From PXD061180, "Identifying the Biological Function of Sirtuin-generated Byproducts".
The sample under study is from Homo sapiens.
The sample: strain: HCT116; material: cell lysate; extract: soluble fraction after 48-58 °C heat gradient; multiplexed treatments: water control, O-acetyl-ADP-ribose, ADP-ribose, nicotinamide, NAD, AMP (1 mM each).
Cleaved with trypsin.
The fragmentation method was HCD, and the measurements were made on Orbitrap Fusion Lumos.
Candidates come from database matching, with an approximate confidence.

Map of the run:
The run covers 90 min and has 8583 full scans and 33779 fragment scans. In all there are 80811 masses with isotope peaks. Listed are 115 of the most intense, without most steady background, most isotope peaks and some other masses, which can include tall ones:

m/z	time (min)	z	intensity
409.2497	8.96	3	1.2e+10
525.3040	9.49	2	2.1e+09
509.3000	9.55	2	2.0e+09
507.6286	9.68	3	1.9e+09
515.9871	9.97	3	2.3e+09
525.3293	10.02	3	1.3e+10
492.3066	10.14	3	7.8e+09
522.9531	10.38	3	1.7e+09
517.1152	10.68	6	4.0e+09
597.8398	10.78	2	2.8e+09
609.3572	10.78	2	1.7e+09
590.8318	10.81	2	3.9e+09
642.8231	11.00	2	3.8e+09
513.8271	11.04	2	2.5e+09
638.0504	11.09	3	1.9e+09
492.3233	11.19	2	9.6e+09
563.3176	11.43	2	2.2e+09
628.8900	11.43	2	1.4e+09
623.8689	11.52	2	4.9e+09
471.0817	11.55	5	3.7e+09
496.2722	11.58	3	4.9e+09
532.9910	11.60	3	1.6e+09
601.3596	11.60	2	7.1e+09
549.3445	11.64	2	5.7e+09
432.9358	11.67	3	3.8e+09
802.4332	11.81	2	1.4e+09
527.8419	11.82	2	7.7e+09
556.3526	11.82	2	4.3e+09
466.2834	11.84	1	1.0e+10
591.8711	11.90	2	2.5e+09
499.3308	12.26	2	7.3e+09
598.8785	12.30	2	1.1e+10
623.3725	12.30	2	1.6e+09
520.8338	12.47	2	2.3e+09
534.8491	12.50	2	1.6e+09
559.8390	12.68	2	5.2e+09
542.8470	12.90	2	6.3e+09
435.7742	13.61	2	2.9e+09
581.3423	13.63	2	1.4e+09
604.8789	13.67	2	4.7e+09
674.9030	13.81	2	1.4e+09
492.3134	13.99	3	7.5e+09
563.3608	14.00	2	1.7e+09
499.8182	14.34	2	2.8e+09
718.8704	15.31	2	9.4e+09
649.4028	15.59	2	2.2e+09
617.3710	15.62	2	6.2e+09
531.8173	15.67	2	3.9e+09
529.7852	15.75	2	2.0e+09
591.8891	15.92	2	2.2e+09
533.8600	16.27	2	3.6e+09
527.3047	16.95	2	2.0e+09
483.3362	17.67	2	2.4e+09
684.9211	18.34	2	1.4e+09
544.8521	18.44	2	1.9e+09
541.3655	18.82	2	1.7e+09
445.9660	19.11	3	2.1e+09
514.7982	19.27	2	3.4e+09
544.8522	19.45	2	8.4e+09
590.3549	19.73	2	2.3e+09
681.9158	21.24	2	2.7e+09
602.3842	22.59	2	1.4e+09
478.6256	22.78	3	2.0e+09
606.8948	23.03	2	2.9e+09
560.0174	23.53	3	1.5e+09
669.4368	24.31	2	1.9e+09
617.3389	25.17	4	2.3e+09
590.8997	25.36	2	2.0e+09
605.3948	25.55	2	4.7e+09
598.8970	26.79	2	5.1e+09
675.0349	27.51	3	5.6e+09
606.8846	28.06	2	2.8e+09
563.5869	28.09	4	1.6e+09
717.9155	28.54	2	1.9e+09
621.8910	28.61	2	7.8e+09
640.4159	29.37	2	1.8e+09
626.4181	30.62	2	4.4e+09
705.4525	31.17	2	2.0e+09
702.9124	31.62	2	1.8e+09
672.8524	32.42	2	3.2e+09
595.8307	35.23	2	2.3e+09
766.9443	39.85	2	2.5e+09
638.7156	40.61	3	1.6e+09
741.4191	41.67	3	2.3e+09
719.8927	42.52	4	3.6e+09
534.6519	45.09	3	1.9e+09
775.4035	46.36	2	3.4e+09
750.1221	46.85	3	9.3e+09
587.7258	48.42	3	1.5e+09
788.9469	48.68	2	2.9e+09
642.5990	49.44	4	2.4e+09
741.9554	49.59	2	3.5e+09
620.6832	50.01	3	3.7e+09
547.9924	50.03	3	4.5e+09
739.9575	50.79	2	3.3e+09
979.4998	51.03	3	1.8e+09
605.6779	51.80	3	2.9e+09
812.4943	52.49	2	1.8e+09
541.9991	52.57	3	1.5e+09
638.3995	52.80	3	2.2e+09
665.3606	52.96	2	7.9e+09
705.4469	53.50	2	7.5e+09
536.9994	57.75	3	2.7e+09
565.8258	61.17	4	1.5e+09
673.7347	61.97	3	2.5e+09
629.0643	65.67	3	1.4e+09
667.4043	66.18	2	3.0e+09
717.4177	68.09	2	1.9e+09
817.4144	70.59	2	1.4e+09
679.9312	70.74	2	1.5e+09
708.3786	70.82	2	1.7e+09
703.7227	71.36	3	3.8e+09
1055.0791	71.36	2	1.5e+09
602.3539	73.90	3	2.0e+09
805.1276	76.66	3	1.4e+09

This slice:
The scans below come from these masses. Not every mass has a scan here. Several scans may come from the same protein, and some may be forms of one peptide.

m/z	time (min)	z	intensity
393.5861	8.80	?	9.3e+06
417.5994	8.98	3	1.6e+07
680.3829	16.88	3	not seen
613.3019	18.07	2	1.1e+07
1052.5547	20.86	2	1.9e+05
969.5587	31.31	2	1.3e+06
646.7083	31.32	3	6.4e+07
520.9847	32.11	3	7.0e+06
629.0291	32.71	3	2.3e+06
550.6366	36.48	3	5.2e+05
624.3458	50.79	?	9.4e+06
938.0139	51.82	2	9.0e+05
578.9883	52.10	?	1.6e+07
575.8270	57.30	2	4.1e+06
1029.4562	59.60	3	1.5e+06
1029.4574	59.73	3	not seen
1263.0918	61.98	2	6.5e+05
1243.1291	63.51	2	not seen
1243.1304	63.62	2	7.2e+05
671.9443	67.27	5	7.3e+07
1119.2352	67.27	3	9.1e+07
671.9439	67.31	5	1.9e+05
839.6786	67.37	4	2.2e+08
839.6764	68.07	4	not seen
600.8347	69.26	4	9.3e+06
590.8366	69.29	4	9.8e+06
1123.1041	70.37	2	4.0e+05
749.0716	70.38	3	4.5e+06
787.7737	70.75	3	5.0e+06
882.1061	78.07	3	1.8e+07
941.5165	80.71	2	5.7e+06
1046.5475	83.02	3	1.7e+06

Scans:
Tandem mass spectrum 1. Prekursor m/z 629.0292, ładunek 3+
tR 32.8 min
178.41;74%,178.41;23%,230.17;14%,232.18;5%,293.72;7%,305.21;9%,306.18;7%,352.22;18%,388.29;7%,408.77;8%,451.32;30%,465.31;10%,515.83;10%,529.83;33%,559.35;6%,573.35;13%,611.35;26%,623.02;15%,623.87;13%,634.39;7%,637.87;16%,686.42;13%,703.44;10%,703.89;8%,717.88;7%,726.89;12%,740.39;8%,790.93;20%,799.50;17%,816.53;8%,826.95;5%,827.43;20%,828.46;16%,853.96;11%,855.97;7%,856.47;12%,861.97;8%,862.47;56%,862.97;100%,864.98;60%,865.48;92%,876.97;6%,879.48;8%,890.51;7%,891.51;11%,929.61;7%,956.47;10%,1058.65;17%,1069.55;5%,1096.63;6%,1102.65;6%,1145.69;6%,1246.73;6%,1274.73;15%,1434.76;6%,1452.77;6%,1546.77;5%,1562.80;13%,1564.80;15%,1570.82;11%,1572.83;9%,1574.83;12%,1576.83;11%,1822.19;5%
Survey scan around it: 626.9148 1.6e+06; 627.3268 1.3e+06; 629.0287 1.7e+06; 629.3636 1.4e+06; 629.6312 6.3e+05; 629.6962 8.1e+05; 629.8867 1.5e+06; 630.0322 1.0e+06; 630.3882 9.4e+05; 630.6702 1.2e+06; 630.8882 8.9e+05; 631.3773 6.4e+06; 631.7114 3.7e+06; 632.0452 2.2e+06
Fragment assignments:
ion	m/z
y1 +K(+304.21)	451.32
y2 +C(+57.02)	611.35
y2 2+	306.18
y3 +E	740.39
y4 +S	827.43
y5 +E	956.47
y6 +L	1069.55
b3 +(+304.21)-RIE	703.44
b3 2+	352.22
b4 +I	816.53
b4 2+	408.77
b5 +L	929.61
b5 2+	465.31
b6 +E	1058.65
b6 2+	529.83
b7 +S	1145.69
b7 2+	573.35
b8 +E	1274.73
b8 2+	637.87
b9 +C(+57.02)	1434.76
b9 2+	717.88
y9-H2O 2+	703.89
b3-NH3	686.42
b4-NH3	799.50
a8	1246.73
precursor-H2O 3+	623.02
cleaved tag	305.21
Potential peptides:
1. (+304.21)-RIEILESEC(+57.02)K(+304.21) [99%]

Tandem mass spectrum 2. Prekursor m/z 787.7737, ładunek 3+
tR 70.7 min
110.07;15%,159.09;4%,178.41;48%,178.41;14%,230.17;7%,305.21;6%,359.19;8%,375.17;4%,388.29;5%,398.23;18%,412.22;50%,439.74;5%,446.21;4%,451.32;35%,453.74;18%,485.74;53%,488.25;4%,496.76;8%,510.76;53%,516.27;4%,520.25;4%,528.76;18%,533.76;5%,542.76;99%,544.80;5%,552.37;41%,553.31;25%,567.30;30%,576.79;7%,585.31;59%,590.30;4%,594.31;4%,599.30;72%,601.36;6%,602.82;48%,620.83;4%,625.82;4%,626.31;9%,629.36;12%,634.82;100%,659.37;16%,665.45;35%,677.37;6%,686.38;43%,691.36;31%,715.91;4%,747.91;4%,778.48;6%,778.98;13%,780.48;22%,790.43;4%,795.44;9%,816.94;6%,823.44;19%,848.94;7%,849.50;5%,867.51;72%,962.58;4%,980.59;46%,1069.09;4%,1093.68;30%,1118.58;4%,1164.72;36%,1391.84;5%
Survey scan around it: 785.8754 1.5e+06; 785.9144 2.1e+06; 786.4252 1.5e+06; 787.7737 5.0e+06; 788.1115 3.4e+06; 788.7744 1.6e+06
Fragment assignments:
ion	m/z
y1 +K(+304.21)	451.32
y2 +T	552.37
y3 +L	665.45
y4 +D	780.48
y5 +S	867.51
y6 +L	980.59
y7 +L	1093.68
y8 +A	1164.72
y10 +NI	1391.84
b3 +(+304.21)-N(-17.03)GG	516.27
b4 +L	629.36
b5 +G	686.38
b6 +H	823.44
b6 2+	412.22
b7 2+ +M(+15.99)	485.74
b8 2+ +N	542.76
b9 2+ +I	599.30
b10 2+ +A	634.82
b11 2+ +L	691.36
b12 2+ +L	747.91
b14 2+ +SD	848.94
y5-H2O	849.50
y6-H2O	962.58
b8-H2O 2+	533.76
b9-H2O 2+	590.30
b10-H2O 2+	625.82
b10-NH3 2+	626.31
a4	601.36
a6	795.44
M(+15.99)NI internal	375.17
M(+15.99)NIA internal	446.21
imm. H	110.07
cleaved tag	305.21
Potential peptides:
1. (+304.21)-N(-17.03)GGLGHM(+15.99)NIALLSDLTK(+304.21) [70%]

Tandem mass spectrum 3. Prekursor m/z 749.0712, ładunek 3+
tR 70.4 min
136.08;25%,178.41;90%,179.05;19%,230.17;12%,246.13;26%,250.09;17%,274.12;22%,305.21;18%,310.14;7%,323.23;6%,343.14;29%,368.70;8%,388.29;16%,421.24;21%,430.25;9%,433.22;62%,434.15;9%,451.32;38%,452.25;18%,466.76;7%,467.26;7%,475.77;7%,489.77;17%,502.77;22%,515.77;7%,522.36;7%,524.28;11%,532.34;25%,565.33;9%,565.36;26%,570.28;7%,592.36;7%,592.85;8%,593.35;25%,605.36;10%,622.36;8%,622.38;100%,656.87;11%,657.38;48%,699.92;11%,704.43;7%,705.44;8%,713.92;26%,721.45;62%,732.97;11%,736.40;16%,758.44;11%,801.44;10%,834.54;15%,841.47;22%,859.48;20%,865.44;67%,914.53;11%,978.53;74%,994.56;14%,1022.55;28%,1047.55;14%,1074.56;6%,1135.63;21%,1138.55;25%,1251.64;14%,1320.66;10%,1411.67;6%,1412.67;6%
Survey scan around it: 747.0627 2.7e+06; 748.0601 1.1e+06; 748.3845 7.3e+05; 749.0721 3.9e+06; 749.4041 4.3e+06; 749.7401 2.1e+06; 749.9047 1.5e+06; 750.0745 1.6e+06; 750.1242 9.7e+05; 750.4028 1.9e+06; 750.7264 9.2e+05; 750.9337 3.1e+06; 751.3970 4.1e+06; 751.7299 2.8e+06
Fragment assignments:
ion	m/z
y1 +K(+304.21)	451.32
y2 +N	565.36
y3 +G	622.38
y4 +V	721.45
y5 +I	834.54
y6 +C(+57.02)	994.56
b1 +(+304.21)-M(+15.99)	452.25
b2 +L	565.33
b3 +G	622.36
b4 +N	736.40
b5 +E	865.44
b6 +I	978.53
b7 +C(+57.02)	1138.55
b8 +L	1251.64
b9 +C(+57.02)	1411.67
y3-NH3	605.36
y4-NH3	704.43
b5-CH4SO	801.44
b6-CH4SO	914.53
b7-CH4SO	1074.56
C(+57.02)LC(+57.02) internal	434.15
cleaved tag	305.21
b9 iso1	1412.67
Potential peptides:
1. (+304.21)-M(+15.99)LGNEIC(+57.02)LC(+57.02)IVGNK(+304.21) [99%]

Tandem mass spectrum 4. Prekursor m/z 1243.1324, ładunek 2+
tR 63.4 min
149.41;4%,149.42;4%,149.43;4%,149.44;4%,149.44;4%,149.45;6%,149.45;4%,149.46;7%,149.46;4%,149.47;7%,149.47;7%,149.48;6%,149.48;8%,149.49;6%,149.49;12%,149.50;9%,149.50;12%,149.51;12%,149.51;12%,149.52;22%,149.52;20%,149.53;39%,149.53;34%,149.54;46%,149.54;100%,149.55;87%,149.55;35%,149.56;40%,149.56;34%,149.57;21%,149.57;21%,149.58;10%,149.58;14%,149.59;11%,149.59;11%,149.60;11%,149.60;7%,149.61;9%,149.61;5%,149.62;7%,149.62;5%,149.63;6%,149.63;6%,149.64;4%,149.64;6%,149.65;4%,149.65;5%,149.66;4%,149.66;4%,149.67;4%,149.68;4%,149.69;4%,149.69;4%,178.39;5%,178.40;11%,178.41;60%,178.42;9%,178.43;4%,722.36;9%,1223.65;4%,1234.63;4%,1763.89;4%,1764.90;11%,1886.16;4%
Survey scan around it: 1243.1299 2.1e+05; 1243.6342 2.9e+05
Fragment assignments:
ion	m/z
y16	1763.89
b5	722.36
precursor-NH3 2+	1234.63
Potential peptides:
1. (+304.21)-SGSADGEQNLC(+57.02)LSVLSSTSLR [60%]

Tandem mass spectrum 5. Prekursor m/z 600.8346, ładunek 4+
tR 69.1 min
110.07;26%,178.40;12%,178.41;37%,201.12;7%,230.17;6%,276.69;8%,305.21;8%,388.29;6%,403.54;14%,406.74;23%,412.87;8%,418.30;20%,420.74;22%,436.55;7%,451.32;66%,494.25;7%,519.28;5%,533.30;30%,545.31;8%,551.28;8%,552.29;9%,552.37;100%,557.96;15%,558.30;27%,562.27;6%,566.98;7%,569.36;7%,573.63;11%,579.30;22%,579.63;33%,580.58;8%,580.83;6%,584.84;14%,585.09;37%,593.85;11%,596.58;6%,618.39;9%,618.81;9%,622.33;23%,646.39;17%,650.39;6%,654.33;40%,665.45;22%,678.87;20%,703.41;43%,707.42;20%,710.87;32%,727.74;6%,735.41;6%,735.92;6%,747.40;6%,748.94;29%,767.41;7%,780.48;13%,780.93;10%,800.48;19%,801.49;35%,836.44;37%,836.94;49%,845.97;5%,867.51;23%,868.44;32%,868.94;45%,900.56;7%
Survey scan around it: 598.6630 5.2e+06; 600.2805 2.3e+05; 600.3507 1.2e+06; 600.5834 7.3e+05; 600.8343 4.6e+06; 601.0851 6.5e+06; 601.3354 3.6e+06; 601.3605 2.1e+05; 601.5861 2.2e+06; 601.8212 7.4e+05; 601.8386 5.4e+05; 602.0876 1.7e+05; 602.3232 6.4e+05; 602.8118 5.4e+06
Fragment assignments: -
Potential peptides: unassigned

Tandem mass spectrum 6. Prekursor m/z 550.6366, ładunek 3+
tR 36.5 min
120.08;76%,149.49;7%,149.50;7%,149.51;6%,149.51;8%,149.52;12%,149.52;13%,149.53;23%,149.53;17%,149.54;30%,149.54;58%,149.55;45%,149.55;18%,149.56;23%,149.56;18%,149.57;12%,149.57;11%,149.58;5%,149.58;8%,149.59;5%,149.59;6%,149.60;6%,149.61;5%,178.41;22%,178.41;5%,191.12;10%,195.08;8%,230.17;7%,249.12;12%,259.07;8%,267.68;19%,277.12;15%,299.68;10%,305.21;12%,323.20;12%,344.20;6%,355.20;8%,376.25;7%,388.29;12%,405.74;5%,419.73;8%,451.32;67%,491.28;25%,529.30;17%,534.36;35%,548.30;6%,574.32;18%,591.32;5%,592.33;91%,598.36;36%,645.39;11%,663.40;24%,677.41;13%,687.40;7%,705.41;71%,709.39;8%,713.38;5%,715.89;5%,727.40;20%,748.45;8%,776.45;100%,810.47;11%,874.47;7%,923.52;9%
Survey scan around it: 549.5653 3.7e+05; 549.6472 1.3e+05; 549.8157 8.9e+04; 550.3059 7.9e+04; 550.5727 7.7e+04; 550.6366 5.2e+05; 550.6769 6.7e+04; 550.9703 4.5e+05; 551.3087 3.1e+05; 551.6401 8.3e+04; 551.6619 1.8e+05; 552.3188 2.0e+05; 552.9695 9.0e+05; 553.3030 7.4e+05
Fragment assignments:
ion	m/z
y1 +K(+304.21)	451.32
y2 +M(+15.99)	598.36
y2 2+	299.68
y3 +E	727.40
y4 +F	874.47
b1 +(+304.21)-A	376.25
b2 +D	491.28
b3 +T	592.33
b4 +L	705.41
b5 +A	776.45
b6 +F	923.52
y2-CH4SO	534.36
y2-CH4SO 2+	267.68
y3-CH4SO	663.40
y3-H2O	709.39
y3-H2O 2+	355.20
y4-CH4SO	810.47
b3-H2O	574.32
b4-H2O	687.40
a4	677.41
a5	748.45
FE-CO internal	249.12
FE internal	277.12
imm. F	120.08
cleaved tag	305.21
Potential peptides:
1. (+304.21)-ADTLAFEM(+15.99)K(+304.21) [90%]

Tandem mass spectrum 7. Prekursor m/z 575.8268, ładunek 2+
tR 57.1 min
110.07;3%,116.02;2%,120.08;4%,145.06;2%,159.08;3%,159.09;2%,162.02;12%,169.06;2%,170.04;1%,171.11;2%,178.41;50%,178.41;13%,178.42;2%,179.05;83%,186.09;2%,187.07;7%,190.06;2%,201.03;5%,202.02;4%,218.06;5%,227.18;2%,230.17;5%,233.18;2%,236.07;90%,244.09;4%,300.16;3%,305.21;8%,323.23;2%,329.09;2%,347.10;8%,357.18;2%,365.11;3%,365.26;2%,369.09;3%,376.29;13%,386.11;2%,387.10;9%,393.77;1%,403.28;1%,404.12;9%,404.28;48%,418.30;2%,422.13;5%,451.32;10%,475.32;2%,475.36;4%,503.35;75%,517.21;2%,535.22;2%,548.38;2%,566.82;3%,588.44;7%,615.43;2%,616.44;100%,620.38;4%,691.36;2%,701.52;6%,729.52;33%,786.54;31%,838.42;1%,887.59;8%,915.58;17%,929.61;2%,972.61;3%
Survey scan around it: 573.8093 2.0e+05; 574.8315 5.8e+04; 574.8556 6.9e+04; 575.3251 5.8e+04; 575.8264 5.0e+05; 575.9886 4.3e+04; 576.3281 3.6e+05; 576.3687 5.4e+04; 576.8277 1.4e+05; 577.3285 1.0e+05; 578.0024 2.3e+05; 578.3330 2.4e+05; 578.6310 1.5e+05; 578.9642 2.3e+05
Fragment assignments:
ion	m/z
y1 +C(+57.02)	179.05
y2 +G	236.07
y3 +E	365.11
y4 +G	422.13
y5 +L	535.22
b1 +(+304.21)-V	404.28
b2 +V	503.35
b3 +L	616.44
b4 +L	729.52
b5 +G	786.54
b6 +E	915.58
b7 +G	972.61
y2-H2O	218.06
y3-H2O	347.10
y4-H2O	404.12
y5-H2O	517.21
a1	376.29
a2	475.36
a3	588.44
a4	701.52
a6	887.59
precursor-H2O 2+	566.82
GE-CO internal	159.08
GE-H2O internal	169.06
LG internal	171.11
GE internal	187.07
LL internal	227.18
GEG internal	244.09
LGE internal	300.16
LGEG internal	357.18
cleaved tag	305.21
Potential peptides:
1. (+304.21)-VVLLGEGC(+57.02) [99%]

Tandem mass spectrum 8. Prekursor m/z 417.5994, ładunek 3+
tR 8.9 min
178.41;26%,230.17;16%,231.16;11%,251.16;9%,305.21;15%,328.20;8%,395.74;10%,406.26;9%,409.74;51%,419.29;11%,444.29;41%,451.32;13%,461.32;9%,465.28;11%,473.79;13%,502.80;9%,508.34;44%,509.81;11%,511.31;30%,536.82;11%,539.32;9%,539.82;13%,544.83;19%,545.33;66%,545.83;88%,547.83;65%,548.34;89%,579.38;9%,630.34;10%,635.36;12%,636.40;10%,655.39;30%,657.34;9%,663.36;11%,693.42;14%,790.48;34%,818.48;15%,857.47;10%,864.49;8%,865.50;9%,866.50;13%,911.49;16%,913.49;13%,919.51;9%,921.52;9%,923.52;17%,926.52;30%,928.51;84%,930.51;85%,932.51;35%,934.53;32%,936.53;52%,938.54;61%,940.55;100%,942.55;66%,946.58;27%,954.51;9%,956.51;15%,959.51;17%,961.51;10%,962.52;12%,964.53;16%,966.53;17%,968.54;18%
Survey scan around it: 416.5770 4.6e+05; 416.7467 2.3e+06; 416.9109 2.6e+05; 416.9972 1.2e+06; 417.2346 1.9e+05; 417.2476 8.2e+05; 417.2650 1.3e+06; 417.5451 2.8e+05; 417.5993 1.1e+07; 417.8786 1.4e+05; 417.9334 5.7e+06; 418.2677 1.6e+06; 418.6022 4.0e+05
Fragment assignments:
ion	m/z
y1 +K(+304.21)	451.32
y2 +G	508.34
y3 +A	579.38
y4 +G	636.40
y5 +G	693.42
y6 +P	790.48
y6 2+	395.74
b1 +(+304.21)-R	461.32
b1 2+	231.16
b4-NH3	655.39
b4-NH3 2+	328.20
cleaved tag	305.21
Potential peptides:
1. (+304.21)-RPGGAGK(+304.21) [90%]

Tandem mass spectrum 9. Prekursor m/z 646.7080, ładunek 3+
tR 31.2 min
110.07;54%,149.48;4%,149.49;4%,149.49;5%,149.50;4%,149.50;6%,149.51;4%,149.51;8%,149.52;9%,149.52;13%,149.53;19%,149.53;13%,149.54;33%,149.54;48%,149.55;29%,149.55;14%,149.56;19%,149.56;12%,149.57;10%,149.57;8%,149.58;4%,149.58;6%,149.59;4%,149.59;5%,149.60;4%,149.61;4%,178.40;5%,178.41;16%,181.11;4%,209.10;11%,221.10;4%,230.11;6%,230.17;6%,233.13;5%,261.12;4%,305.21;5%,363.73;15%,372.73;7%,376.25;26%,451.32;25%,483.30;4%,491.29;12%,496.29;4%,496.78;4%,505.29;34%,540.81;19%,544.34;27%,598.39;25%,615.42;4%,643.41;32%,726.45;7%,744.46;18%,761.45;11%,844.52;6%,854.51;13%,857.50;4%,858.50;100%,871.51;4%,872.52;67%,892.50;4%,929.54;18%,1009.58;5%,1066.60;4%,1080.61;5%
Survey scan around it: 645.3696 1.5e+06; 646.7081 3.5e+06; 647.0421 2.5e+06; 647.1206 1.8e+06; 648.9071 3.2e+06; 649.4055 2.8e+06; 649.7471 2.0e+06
Fragment assignments:
ion	m/z
y1 +K(+304.21)	451.32
y2 +F	598.39
y3 +Y	761.45
y4 +P	858.50
y5 +A	929.54
y6 +H	1066.60
b1 +(+304.21)-A	376.25
b3 +PA	544.34
b4 +V	643.41
b5 +T	744.46
b6 +Q	872.52
b7 +H	1009.58
b7 2+	505.29
b8 +A	1080.61
b8 2+	540.81
b5-H2O	726.45
b6-H2O	854.51
b7-H2O 2+	496.29
b7-NH3 2+	496.78
a4	615.42
a6	844.52
HA-CO internal	181.11
HA internal	209.10
TQ internal	230.11
PY-CO internal	233.13
PY internal	261.12
imm. H	110.07
cleaved tag	305.21
Potential peptides:
1. (+304.21)-APAVTQHAPYFK(+304.21) [99%]

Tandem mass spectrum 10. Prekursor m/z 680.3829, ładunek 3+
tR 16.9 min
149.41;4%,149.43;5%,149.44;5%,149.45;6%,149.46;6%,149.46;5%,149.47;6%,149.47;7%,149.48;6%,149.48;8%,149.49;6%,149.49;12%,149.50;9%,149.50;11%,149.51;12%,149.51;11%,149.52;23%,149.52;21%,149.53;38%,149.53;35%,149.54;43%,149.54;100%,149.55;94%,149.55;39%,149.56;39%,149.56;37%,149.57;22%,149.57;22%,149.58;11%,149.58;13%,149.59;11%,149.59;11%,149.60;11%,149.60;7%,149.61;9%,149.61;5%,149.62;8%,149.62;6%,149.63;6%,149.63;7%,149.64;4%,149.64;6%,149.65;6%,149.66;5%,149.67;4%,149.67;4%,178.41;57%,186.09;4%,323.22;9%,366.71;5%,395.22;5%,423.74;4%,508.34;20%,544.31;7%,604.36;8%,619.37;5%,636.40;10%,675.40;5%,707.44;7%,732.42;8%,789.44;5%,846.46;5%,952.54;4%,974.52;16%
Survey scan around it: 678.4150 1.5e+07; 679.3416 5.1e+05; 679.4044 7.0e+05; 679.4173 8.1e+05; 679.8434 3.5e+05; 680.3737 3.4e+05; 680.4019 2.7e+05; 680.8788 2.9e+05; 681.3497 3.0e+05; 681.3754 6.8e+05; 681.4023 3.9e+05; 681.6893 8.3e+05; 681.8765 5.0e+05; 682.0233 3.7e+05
Fragment assignments:
ion	m/z
y2 +GK(+304.21)	508.34
y3 +Q	636.40
y4 +A	707.44
y7 +GST	952.54
b3 +(+304.21)-VAE	604.36
b4 +A	675.40
b5 +G	732.42
b6 +G	789.44
b7 +G	846.46
b8 +Q	974.52
y3-NH3	619.37
Potential peptides:
1. (+304.21)-VAEAGGGQLGSTAQGK(+304.21) [90%]

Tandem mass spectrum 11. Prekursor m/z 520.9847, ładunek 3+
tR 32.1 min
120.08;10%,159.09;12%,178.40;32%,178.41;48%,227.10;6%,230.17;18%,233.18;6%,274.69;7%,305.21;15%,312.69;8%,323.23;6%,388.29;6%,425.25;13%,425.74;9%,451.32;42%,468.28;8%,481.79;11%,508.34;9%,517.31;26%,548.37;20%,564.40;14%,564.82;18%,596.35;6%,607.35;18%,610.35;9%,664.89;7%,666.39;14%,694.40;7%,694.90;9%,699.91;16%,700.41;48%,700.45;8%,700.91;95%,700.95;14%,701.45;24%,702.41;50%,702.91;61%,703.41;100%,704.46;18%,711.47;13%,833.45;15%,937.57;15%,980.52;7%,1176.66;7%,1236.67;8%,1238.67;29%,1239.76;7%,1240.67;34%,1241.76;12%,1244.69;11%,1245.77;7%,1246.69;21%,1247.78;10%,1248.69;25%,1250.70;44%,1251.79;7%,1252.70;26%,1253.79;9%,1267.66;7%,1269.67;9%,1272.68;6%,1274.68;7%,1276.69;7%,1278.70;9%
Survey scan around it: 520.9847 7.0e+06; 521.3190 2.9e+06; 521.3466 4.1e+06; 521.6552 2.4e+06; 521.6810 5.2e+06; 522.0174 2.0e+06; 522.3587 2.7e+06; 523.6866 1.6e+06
Fragment assignments:
ion	m/z
y1 +K(+304.21)	451.32
y2 +L	564.40
y3 +F	711.47
y5 +PE	937.57
b1 +(+304.21)-Y	468.28
b2 2+ +R	312.69
b4 2+ +PE	425.74
b2-NH3	607.35
b4-NH3	833.45
b5-NH3	980.52
imm. F	120.08
cleaved tag	305.21
Potential peptides:
1. (+304.21)-YRPEFLK(+304.21) [99%]

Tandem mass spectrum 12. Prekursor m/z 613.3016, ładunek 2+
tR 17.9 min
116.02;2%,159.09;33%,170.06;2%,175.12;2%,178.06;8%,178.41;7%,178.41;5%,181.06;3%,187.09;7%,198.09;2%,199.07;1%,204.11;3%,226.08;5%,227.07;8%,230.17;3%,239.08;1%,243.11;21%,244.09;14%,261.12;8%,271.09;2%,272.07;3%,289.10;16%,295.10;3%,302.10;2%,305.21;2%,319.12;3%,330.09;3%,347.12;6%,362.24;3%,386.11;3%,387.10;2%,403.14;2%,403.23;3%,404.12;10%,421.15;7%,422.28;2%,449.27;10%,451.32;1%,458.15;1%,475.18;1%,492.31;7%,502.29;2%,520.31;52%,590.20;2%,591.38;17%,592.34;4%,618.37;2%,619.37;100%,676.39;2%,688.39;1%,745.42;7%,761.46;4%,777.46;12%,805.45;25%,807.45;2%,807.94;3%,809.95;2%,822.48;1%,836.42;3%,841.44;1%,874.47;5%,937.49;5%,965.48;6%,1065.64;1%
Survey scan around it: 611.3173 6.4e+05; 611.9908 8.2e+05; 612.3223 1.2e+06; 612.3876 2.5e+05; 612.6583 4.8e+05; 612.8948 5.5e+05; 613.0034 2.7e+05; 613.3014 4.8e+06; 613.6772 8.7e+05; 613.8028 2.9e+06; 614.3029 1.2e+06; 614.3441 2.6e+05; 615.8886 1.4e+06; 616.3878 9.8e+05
Fragment assignments:
ion	m/z
y2 +QN	261.12
y3 +C(+57.02)	421.15
b1 +(+304.21)-G	362.24
b2 +S	449.27
b3 +A	520.31
b4 +V	619.37
b5 +W	805.45
b6 +C(+57.02)	965.48
y2-H2O	243.11
y2-NH3	244.09
y3-H2O	403.14
y3-NH3	404.12
y4-NH3	590.20
b3-H2O	502.29
a3	492.31
a4	591.38
a5	777.46
a6	937.49
C(+57.02)Q internal	289.10
WC(+57.02)-CO internal	319.12
WC(+57.02) internal	347.12
WC(+57.02)Q internal	475.18
imm. W	159.09
cleaved tag	305.21
Potential peptides:
1. (+304.21)-GSAVWC(+57.02)QN [99%]

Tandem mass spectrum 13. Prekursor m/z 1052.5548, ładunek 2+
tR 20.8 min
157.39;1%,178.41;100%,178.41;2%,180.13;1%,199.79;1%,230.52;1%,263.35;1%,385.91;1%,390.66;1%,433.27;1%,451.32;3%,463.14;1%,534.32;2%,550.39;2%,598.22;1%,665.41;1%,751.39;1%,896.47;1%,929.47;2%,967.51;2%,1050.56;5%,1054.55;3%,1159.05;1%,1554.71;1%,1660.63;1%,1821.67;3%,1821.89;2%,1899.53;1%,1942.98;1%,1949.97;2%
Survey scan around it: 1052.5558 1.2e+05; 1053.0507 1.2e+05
Fragment assignments:
ion	m/z
y1 +K(+304.21)	451.32
y2 +V	550.39
y3 +D	665.41
y6 +PC(+57.02)Q	1050.56
b1 +(+304.21)-Q	433.27
b2 +T	534.32
b5 +FNT	896.47
b6 +A	967.51
b7 +S	1054.55
b11	1554.71
Potential peptides:
1. (+304.21)-QTFNTASPC(+57.02)QDVK(+304.21) [90%]

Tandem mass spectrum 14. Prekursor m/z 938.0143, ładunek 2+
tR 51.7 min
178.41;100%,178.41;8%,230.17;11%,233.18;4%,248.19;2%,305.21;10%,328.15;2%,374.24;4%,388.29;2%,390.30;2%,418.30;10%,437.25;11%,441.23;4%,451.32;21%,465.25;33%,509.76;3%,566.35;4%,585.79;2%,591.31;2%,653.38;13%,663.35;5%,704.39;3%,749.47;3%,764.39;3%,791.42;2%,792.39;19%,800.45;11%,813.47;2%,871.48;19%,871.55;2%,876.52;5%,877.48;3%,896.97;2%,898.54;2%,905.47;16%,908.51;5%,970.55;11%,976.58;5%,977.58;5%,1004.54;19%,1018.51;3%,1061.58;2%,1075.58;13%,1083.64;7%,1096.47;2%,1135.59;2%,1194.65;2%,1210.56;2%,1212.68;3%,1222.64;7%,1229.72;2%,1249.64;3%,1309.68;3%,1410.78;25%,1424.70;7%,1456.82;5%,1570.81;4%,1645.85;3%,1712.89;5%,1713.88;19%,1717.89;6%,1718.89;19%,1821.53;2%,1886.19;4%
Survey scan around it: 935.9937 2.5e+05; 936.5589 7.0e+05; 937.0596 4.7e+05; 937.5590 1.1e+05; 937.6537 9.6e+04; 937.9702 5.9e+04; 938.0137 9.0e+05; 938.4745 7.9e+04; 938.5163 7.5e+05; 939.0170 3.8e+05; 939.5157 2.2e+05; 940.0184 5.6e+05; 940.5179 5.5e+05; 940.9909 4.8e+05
Fragment assignments:
ion	m/z
y1 +K(+304.21)	451.32
y2 +D	566.35
y3 +S	653.38
y4 +F	800.45
y5 +A	871.48
y6 +V	970.55
y7 +I	1083.64
y8 +E	1212.68
y10 +PT	1410.78
b1 +(+304.21)-C(+57.02)	465.25
b3 +PT	663.35
b4 +E	792.39
b5 +I	905.47
b6 +V	1004.54
b7 +A	1075.58
b8 +F	1222.64
b9 +S	1309.68
b10 +D	1424.70
a1	437.25
a4	764.39
a5	877.48
a8	1194.65
PTE internal	328.15
PTEI internal	441.23
cleaved tag	305.21
Potential peptides:
1. (+304.21)-C(+57.02)PTEIVAFSDK(+304.21) [99%]

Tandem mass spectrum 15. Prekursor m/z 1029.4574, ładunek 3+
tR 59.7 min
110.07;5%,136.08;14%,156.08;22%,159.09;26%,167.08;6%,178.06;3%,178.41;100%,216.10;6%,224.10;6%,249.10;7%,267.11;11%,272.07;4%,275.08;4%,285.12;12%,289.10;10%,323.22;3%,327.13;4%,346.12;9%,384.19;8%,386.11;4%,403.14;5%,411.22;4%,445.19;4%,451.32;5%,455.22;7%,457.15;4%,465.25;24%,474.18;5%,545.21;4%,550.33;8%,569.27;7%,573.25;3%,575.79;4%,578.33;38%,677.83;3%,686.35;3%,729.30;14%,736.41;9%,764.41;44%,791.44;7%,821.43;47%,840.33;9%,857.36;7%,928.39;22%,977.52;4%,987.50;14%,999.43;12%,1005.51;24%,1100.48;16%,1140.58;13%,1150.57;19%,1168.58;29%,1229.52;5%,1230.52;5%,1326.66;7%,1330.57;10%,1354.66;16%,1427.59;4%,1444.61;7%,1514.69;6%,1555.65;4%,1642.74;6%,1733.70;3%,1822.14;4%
Fragment assignments:
ion	m/z
y1 +H	156.08
y2 +E	285.12
y3 +V	384.19
y4 +A	455.22
y5 +N	569.27
y6 +C(+57.02)	729.30
y7 +Q	857.36
y8 +A	928.39
y9 +A	999.43
y10 +T	1100.48
y11 +E	1229.52
y12 +T	1330.57
y13 +N	1444.61
b1 +(+304.21)-C(+57.02)	465.25
b2 +I	578.33
b3 +W	764.41
b4 +G	821.43
b6 +PS	1005.51
b7 +Y	1168.58
b8 +W	1354.66
b9 +C(+57.02)	1514.69
b10 +Q	1642.74
y2-H2O	267.11
y7-NH3	840.33
y13-NH3	1427.59
y14-NH3	1555.65
b6-H2O	987.50
b7-H2O	1150.57
a2	550.33
a3	736.41
a6	977.52
a7	1140.58
a8	1326.66
NT internal	216.10
C(+57.02)N internal	275.08
C(+57.02)Q internal	289.10
C(+57.02)NA internal	346.12
C(+57.02)QN internal	403.14
C(+57.02)NAV internal	445.19
AQC(+57.02)N internal	474.18
imm. H	110.07
imm. Y	136.08
imm. W	159.09
y11 iso1	1230.52
Potential peptides:
1. (+304.21)-C(+57.02)IWGPSYWC(+57.02)QNTETAAQC(+57.02)NAVEH [99%]

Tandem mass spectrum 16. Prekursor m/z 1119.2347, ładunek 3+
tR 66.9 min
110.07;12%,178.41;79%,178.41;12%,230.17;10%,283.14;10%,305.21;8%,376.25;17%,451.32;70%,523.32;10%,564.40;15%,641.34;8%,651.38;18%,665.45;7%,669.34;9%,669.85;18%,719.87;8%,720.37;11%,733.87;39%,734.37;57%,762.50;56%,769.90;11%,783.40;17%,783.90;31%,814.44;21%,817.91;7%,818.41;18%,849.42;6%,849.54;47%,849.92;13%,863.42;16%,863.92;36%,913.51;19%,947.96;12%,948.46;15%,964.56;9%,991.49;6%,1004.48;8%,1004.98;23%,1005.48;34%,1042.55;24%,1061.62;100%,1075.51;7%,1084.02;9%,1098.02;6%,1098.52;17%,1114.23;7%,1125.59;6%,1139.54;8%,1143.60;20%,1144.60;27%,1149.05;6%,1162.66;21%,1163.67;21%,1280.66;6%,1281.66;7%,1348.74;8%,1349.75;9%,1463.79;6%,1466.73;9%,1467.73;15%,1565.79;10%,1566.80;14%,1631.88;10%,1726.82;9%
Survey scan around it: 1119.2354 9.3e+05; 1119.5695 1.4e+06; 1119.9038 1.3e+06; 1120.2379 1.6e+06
Fragment assignments:
ion	m/z
y1 +K(+304.21)	451.32
y2 +I	564.40
y3 +T	665.45
y4 +P	762.50
y5 +S	849.54
y6 +D	964.56
y7 +P	1061.62
y8 +T	1162.66
y9 +W	1348.74
b1 +(+304.21)-A	376.25
b2 +F	523.32
b3 +Q	651.38
b4 +Y	814.44
b5 +V	913.51
b6 +E	1042.55
b7 +T	1143.60
b8 +H	1280.66
b9 2+ +G	669.34
b10 +E	1466.73
b10 2+	733.87
b11 +V	1565.79
b11 2+	783.40
b12 2+ +C(+57.02)	863.42
b15 2+ +PAN	1004.48
b7-H2O	1125.59
b17-NH3 2+	1139.54
PAN internal	283.14
imm. H	110.07
cleaved tag	305.21
b10 2+ iso1	734.37
b11 2+ iso1	783.90
b7 iso1	1144.60
y8 iso1	1163.67
b8 iso1	1281.66
y9 iso1	1349.75
b10 iso1	1467.73
b11 iso1	1566.80
Potential peptides:
1. (+304.21)-AFQYVETHGEVC(+57.02)PANWTPDSPTIK(+304.21) [99%]

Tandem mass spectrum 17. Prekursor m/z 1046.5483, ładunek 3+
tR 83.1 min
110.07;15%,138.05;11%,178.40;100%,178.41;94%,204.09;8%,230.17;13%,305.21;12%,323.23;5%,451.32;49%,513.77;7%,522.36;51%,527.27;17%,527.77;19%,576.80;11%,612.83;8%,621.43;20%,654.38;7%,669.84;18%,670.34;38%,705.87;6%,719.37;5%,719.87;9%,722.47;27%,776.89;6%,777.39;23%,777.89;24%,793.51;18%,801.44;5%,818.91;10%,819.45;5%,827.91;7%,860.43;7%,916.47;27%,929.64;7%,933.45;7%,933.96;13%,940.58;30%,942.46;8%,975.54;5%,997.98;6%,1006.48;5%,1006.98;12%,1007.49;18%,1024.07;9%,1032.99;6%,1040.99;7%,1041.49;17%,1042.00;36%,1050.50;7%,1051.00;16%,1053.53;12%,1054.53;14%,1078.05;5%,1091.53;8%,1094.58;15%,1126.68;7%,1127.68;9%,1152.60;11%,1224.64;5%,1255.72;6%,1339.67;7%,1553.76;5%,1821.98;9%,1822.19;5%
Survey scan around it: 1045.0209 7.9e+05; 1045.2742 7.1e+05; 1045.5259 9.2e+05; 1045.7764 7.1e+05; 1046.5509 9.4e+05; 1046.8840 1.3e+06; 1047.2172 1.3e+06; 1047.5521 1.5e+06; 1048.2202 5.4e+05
Fragment assignments:
ion	m/z
y1 +K(+304.21)	451.32
y2 +A	522.36
y3 +V	621.43
y4 +T	722.47
y5 +A	793.51
y6 +F	940.58
y8 +SV	1126.68
y9 +E	1255.72
b3 +(+304.21)-TFT	654.38
b4 +F	801.44
b5 +D	916.47
b6 +H	1053.53
b6 2+	527.27
b7 +V	1152.60
b7 2+	576.80
b9 2+ +AD	669.84
b10 2+ +V	719.37
b11 2+ +D	776.89
b15 2+	1006.48
b14-NH3 2+	933.45
b15-NH3 2+	997.98
b16-H2O 2+	1040.99
b16-NH3 2+	1041.49
imm. H	110.07
cleaved tag	305.21
b6 2+ iso1	527.77
b10 2+ iso1	719.87
b14-NH3 2+ iso1	933.96
b15 2+ iso1	1006.98
b15 2+ iso2	1007.49
b16-NH3 2+ iso1	1042.00
b6 iso1	1054.53
y8 iso1	1127.68
Potential peptides:
1. (+304.21)-TFTFDHVADVDTTQESVFATVAK(+304.21) [99%]

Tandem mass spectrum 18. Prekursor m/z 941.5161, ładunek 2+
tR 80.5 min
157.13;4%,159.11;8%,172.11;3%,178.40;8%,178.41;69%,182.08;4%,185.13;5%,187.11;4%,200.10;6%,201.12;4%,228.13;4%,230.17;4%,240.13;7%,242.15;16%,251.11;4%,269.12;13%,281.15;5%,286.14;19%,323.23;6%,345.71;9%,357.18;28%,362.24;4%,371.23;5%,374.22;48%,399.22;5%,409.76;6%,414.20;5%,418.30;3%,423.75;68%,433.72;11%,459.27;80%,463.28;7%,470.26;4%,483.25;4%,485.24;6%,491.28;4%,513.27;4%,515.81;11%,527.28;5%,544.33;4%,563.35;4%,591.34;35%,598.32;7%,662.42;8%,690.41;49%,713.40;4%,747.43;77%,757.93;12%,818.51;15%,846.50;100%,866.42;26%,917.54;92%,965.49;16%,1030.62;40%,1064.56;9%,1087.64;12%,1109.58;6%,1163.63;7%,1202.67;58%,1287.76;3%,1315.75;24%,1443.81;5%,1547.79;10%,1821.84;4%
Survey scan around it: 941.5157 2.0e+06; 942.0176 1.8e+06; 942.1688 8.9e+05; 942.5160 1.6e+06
Fragment assignments:
ion	m/z
y1 +Y	182.08
y2 +V	281.15
y9	965.49
b1 +(+304.21)-G	362.24
b2 +T	463.28
b3 +Q	591.34
b4 +V	690.41
b5 +G	747.43
b6 +V	846.50
b7 +A	917.54
b8 +L	1030.62
b9 +G	1087.64
b10 +D	1202.67
b11 +L	1315.75
b12 +Q	1443.81
a3	563.35
a4	662.42
a6	818.51
a11	1287.76
AL-CO internal	157.13
SV-CO internal	159.11
QA-CO internal	172.11
AL internal	185.13
SV internal	187.11
QA internal	200.10
QV internal	228.13
LQ internal	242.15
LGD internal	286.14
DLQ internal	357.18
LGDL internal	399.22
GDLQ internal	414.20
Potential peptides:
1. (+304.21)-GTQVGVALGDLQASVY [99%]

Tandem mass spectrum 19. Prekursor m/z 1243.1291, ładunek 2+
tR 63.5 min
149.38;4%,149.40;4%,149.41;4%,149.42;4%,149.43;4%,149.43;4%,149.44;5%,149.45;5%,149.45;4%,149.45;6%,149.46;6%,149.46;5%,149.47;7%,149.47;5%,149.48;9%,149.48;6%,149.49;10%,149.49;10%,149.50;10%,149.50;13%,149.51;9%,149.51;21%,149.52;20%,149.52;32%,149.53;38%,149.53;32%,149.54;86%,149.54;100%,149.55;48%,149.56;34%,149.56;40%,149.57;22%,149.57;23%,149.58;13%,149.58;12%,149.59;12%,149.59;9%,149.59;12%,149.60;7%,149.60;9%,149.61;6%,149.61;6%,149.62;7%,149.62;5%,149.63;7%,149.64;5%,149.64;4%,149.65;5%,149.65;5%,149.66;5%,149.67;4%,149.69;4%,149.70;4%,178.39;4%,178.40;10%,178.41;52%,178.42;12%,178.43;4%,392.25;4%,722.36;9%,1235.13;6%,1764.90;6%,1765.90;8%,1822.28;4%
Fragment assignments:
ion	m/z
b1 +(+304.21)-S	392.25
b5	722.36
Potential peptides:
1. (+304.21)-SGSADGEQNLC(+57.02)LSVLSSTSLR [60%]

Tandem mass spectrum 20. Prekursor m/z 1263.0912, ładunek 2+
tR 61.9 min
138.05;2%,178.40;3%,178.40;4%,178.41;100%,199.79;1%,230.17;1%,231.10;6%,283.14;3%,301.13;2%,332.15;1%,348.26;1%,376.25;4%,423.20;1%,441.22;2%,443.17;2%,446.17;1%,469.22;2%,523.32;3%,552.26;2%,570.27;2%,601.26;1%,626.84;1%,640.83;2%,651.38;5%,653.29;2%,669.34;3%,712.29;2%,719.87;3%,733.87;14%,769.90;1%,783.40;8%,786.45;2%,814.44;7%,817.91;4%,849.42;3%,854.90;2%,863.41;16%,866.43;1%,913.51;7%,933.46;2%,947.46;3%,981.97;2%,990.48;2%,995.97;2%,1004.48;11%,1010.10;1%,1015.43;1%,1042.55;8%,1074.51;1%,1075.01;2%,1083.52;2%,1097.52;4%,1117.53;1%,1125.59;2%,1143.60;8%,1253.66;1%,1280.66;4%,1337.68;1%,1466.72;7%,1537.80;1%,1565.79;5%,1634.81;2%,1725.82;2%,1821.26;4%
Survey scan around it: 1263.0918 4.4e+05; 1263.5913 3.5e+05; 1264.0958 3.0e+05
Compared with scan 16, the neutral mass is about 830.51 Da lighter. Recurring here: scan 16's b8, b9 2+, b10, b10 2+, b11, b11 2+, b12 2+ and b15 2+. Shifted by that mass: that scan's y7 to 231.10 (y2 here), y8 to 332.15 (y3 here).
Fragment assignments:
ion	m/z
y2 +PD	231.10
y3 +T	332.15
b1 +(+304.21)-A	376.25
b2 +F	523.32
b3 +Q	651.38
b4 +Y	814.44
b5 +V	913.51
b6 +E	1042.55
b7 +T	1143.60
b8 +H	1280.66
b9 +G	1337.68
b9 2+	669.34
b10 +E	1466.72
b10 2+	733.87
b11 +V	1565.79
b11 2+	783.40
b12 +C(+57.02)	1725.82
b12 2+	863.41
b14 2+ +PA	947.46
b15 2+ +N	1004.48
b16 2+ +W	1097.52
b7-H2O	1125.59
b12-NH3 2+	854.90
b15-NH3 2+	995.97
a1	348.26
a4	786.45
a11	1537.80
PAN internal	283.14
NW internal	301.13
HGEV internal	423.20
C(+57.02)PAN internal	443.17
GEVC(+57.02) internal	446.17
PANW internal	469.22
PANWT internal	570.27
Potential peptides:
1. (+304.21)-AFQYVETHGEVC(+57.02)PANWTPD [99%]

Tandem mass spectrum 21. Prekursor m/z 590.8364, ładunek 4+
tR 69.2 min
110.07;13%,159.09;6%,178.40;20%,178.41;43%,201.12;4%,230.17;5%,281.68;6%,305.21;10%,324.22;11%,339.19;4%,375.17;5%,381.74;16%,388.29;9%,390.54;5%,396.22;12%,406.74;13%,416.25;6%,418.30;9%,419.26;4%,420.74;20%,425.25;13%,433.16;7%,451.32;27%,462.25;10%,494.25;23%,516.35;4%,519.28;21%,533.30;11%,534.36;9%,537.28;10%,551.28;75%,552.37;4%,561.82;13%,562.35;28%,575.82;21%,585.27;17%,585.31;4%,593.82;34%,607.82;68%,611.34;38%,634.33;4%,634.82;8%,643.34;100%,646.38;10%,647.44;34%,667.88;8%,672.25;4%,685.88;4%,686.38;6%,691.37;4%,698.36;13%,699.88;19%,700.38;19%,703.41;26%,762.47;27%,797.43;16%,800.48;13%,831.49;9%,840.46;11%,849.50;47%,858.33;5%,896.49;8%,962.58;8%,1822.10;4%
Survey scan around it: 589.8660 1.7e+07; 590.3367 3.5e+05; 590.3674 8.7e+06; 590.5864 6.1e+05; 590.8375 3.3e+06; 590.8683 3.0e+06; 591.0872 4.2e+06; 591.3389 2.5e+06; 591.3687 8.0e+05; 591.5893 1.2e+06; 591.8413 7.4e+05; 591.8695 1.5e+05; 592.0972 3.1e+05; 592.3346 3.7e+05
Fragment assignments:
ion	m/z
y1 +K(+304.21)	451.32
y2 +T(-18.01)	534.36
y3 +L	647.44
y3 2+	324.22
y4 +D	762.47
y4 2+	381.74
y5 +S	849.50
y5 2+	425.25
y6 +L	962.58
b1 +(+304.21)-N	419.26
b3 +GG	533.30
b4 +L	646.38
b5 +G	703.41
b6 +H	840.46
b6 2+	420.74
b7 2+ +M(+15.99)	494.25
b8 2+ +N	551.28
b9 2+ +I	607.82
b10 2+ +A	643.34
b11 2+ +L	699.88
y2-H2O	516.35
y5-H2O	831.49
y5-H2O 2+	416.25
b5-NH3	686.38
b10-H2O 2+	634.33
b10-NH3 2+	634.82
b11-NH3 2+	691.37
LS internal	201.12
M(+15.99)NI internal	375.17
imm. H	110.07
cleaved tag	305.21
b11 2+ iso1	700.38
Potential peptides:
1. (+304.21)-NGGLGHM(+15.99)NIALLSDLT(-18.01)K(+304.21) [90%]

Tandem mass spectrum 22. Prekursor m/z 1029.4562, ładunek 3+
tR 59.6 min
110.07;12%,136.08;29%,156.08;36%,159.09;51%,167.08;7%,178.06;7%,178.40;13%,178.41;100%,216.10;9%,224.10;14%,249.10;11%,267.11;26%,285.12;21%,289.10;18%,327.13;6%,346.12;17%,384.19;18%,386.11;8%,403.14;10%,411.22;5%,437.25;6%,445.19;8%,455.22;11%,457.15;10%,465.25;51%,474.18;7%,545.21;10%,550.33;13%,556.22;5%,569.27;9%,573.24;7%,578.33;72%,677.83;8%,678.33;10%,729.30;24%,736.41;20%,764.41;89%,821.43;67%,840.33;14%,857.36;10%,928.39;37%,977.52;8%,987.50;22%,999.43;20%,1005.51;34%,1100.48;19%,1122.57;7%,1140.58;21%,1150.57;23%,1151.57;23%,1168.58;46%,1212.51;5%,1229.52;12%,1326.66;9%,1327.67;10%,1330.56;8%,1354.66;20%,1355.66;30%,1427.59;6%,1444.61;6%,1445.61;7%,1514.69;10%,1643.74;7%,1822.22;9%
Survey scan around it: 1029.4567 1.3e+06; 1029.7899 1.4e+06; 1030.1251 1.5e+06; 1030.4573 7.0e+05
Same precursor as scan 15 and at about the same time. The peaks in common include that scan's y6, y7, y8, y9, y10, y11, y12 and y13.
Fragment assignments:
ion	m/z
y1 +H	156.08
y2 +E	285.12
y3 +V	384.19
y4 +A	455.22
y5 +N	569.27
y6 +C(+57.02)	729.30
y7 +Q	857.36
y8 +A	928.39
y9 +A	999.43
y10 +T	1100.48
y11 +E	1229.52
y12 +T	1330.56
y13 +N	1444.61
b1 +(+304.21)-C(+57.02)	465.25
b2 +I	578.33
b3 +W	764.41
b4 +G	821.43
b6 +PS	1005.51
b7 +Y	1168.58
b8 +W	1354.66
b9 +C(+57.02)	1514.69
y2-H2O	267.11
y7-NH3	840.33
y13-NH3	1427.59
b6-H2O	987.50
b7-H2O	1150.57
a1	437.25
a2	550.33
a3	736.41
a6	977.52
a7	1140.58
a8	1326.66
NT internal	216.10
C(+57.02)Q internal	289.10
C(+57.02)NA internal	346.12
C(+57.02)QN internal	403.14
C(+57.02)NAV internal	445.19
AQC(+57.02)N internal	474.18
imm. H	110.07
imm. Y	136.08
imm. W	159.09
b7-H2O iso1	1151.57
a8 iso1	1327.67
b8 iso1	1355.66
y13 iso1	1445.61
Potential peptides:
1. (+304.21)-C(+57.02)IWGPSYWC(+57.02)QNTETAAQC(+57.02)NAVEH [99%]

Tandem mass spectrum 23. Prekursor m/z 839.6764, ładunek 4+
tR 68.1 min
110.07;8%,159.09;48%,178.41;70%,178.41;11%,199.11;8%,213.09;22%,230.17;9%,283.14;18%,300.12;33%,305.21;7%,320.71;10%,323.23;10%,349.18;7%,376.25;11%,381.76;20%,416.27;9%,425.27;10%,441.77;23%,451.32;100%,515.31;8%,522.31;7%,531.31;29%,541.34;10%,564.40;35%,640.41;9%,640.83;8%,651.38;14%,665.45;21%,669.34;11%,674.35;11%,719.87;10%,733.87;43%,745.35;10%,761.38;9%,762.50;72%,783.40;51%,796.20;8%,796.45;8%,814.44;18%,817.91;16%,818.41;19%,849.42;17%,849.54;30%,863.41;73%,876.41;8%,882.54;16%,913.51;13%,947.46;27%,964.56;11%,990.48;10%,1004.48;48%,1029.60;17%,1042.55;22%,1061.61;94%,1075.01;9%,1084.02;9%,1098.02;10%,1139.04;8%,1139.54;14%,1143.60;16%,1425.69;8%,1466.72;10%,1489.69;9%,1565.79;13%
The same neutral mass as scan 16, at another charge. Recurring here: scan 16's b15 2+, y1, y2, y3, y4, y5, y6 and y7.
Fragment assignments:
ion	m/z
y1 +K(+304.21)	451.32
y2 +I	564.40
y3 +T	665.45
y4 +P	762.50
y4 2+	381.76
y5 +S	849.54
y5 2+	425.27
y6 +D	964.56
y7 +P	1061.61
y7 2+	531.31
b1 +(+304.21)-A	376.25
b3 +FQ	651.38
b4 +Y	814.44
b5 +V	913.51
b6 +E	1042.55
b7 +T	1143.60
b8 2+ +H	640.83
b9 2+ +G	669.34
b10 +E	1466.72
b10 2+	733.87
b11 +V	1565.79
b11 2+	783.40
b12 2+ +C(+57.02)	863.41
b14 2+ +PA	947.46
b15 2+ +N	1004.48
y5-H2O 2+	416.27
y7-H2O 2+	522.31
b17-H2O 2+	1139.04
b17-NH3 2+	1139.54
TP internal	199.11
PD internal	213.09
PAN internal	283.14
PDS internal	300.12
imm. H	110.07
imm. W	159.09
cleaved tag	305.21
Potential peptides:
1. (+304.21)-AFQYVETHGEVC(+57.02)PANWTPDSPTIK(+304.21) [99%]

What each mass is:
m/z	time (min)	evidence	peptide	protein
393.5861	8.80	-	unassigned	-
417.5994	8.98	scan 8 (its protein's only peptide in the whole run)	(+304.21)-RPGGAGK(+304.21)	TCF25 (rests on one peptide)
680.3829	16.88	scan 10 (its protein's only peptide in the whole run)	(+304.21)-VAEAGGGQLGSTAQGK(+304.21)	MDFIC (rests on one peptide)
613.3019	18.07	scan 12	(+304.21)-GSAVWC(+57.02)QN	PSAP
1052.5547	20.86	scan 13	(+304.21)-QTFNTASPC(+57.02)QDVK(+304.21)	HOOK1
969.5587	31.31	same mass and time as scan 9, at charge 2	(+304.21)-APAVTQHAPYFK(+304.21)	PRDX3
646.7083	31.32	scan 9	(+304.21)-APAVTQHAPYFK(+304.21)	PRDX3
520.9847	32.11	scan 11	(+304.21)-YRPEFLK(+304.21)	SHPK
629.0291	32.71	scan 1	(+304.21)-RIEILESEC(+57.02)K(+304.21)	HOOK1
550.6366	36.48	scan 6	(+304.21)-ADTLAFEM(+15.99)K(+304.21)	HOOK1
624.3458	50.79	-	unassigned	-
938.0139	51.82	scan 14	(+304.21)-C(+57.02)PTEIVAFSDK(+304.21)	PRDX3
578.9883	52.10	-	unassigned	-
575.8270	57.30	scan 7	(+304.21)-VVLLGEGC(+57.02)	RAB21
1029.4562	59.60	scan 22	(+304.21)-C(+57.02)IWGPSYWC(+57.02)QNTETAAQC(+57.02)NAVEH	PSAP
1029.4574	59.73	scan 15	(+304.21)-C(+57.02)IWGPSYWC(+57.02)QNTETAAQC(+57.02)NAVEH	PSAP
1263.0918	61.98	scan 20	(+304.21)-AFQYVETHGEVC(+57.02)PANWTPD	PRDX3
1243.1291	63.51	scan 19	(+304.21)-SGSADGEQNLC(+57.02)LSVLSSTSLR (uncertain)	KIF15, if the peptide is right
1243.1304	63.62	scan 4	(+304.21)-SGSADGEQNLC(+57.02)LSVLSSTSLR (uncertain)	KIF15, if the peptide is right
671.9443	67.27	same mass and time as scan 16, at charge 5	(+304.21)-AFQYVETHGEVC(+57.02)PANWTPDSPTIK(+304.21)	PRDX3
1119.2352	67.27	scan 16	(+304.21)-AFQYVETHGEVC(+57.02)PANWTPDSPTIK(+304.21)	PRDX3
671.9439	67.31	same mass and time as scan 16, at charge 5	(+304.21)-AFQYVETHGEVC(+57.02)PANWTPDSPTIK(+304.21)	PRDX3
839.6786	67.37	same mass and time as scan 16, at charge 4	(+304.21)-AFQYVETHGEVC(+57.02)PANWTPDSPTIK(+304.21)	PRDX3
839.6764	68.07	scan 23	(+304.21)-AFQYVETHGEVC(+57.02)PANWTPDSPTIK(+304.21)	PRDX3
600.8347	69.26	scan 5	unassigned	-
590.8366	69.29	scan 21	(+304.21)-NGGLGHM(+15.99)NIALLSDLT(-18.01)K(+304.21)	PRDX3
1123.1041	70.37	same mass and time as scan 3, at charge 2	(+304.21)-M(+15.99)LGNEIC(+57.02)LC(+57.02)IVGNK(+304.21)	RAB21
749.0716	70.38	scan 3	(+304.21)-M(+15.99)LGNEIC(+57.02)LC(+57.02)IVGNK(+304.21)	RAB21
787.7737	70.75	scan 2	(+304.21)-N(-17.03)GGLGHM(+15.99)NIALLSDLTK(+304.21) (uncertain)	PRDX3, if the peptide is right
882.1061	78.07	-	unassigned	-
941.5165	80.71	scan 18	(+304.21)-GTQVGVALGDLQASVY	SHPK
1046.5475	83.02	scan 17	(+304.21)-TFTFDHVADVDTTQESVFATVAK(+304.21)	KIF15

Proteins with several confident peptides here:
- Scans 1, 6 and 13: 3 peptides of Protein Hook homolog 1 (HOOK1, Q9UJC3). These scans cover residues 23-35, 392-400 and 644-653 of its 728 residues.
- Scans 3 and 7: 2 peptides of Ras-related protein Rab-21 (RAB21, Q9UL25). These scans cover residues 22-29 and 120-133 of its 225 residues.
- Scans 9, 14, 16, 20, 21 and 23: 5 peptides of Thioredoxin-dependent peroxide reductase, mitochondrial (PRDX3, P30048). These scans cover residues 62-73, 108-118, 150-166 and 218-241 of its 256 residues. Scan 2 may belong here too.
- Scans 11 and 18: 2 peptides of Sedoheptulokinase (SHPK, Q9UHJ6). These scans cover residues 164-170 and 250-265 of its 478 residues.
- Scans 12, 15 and 22: 2 peptides of Prosaposin (PSAP, P07602). These scans cover residues 28-35 and 495-517 of its 524 residues.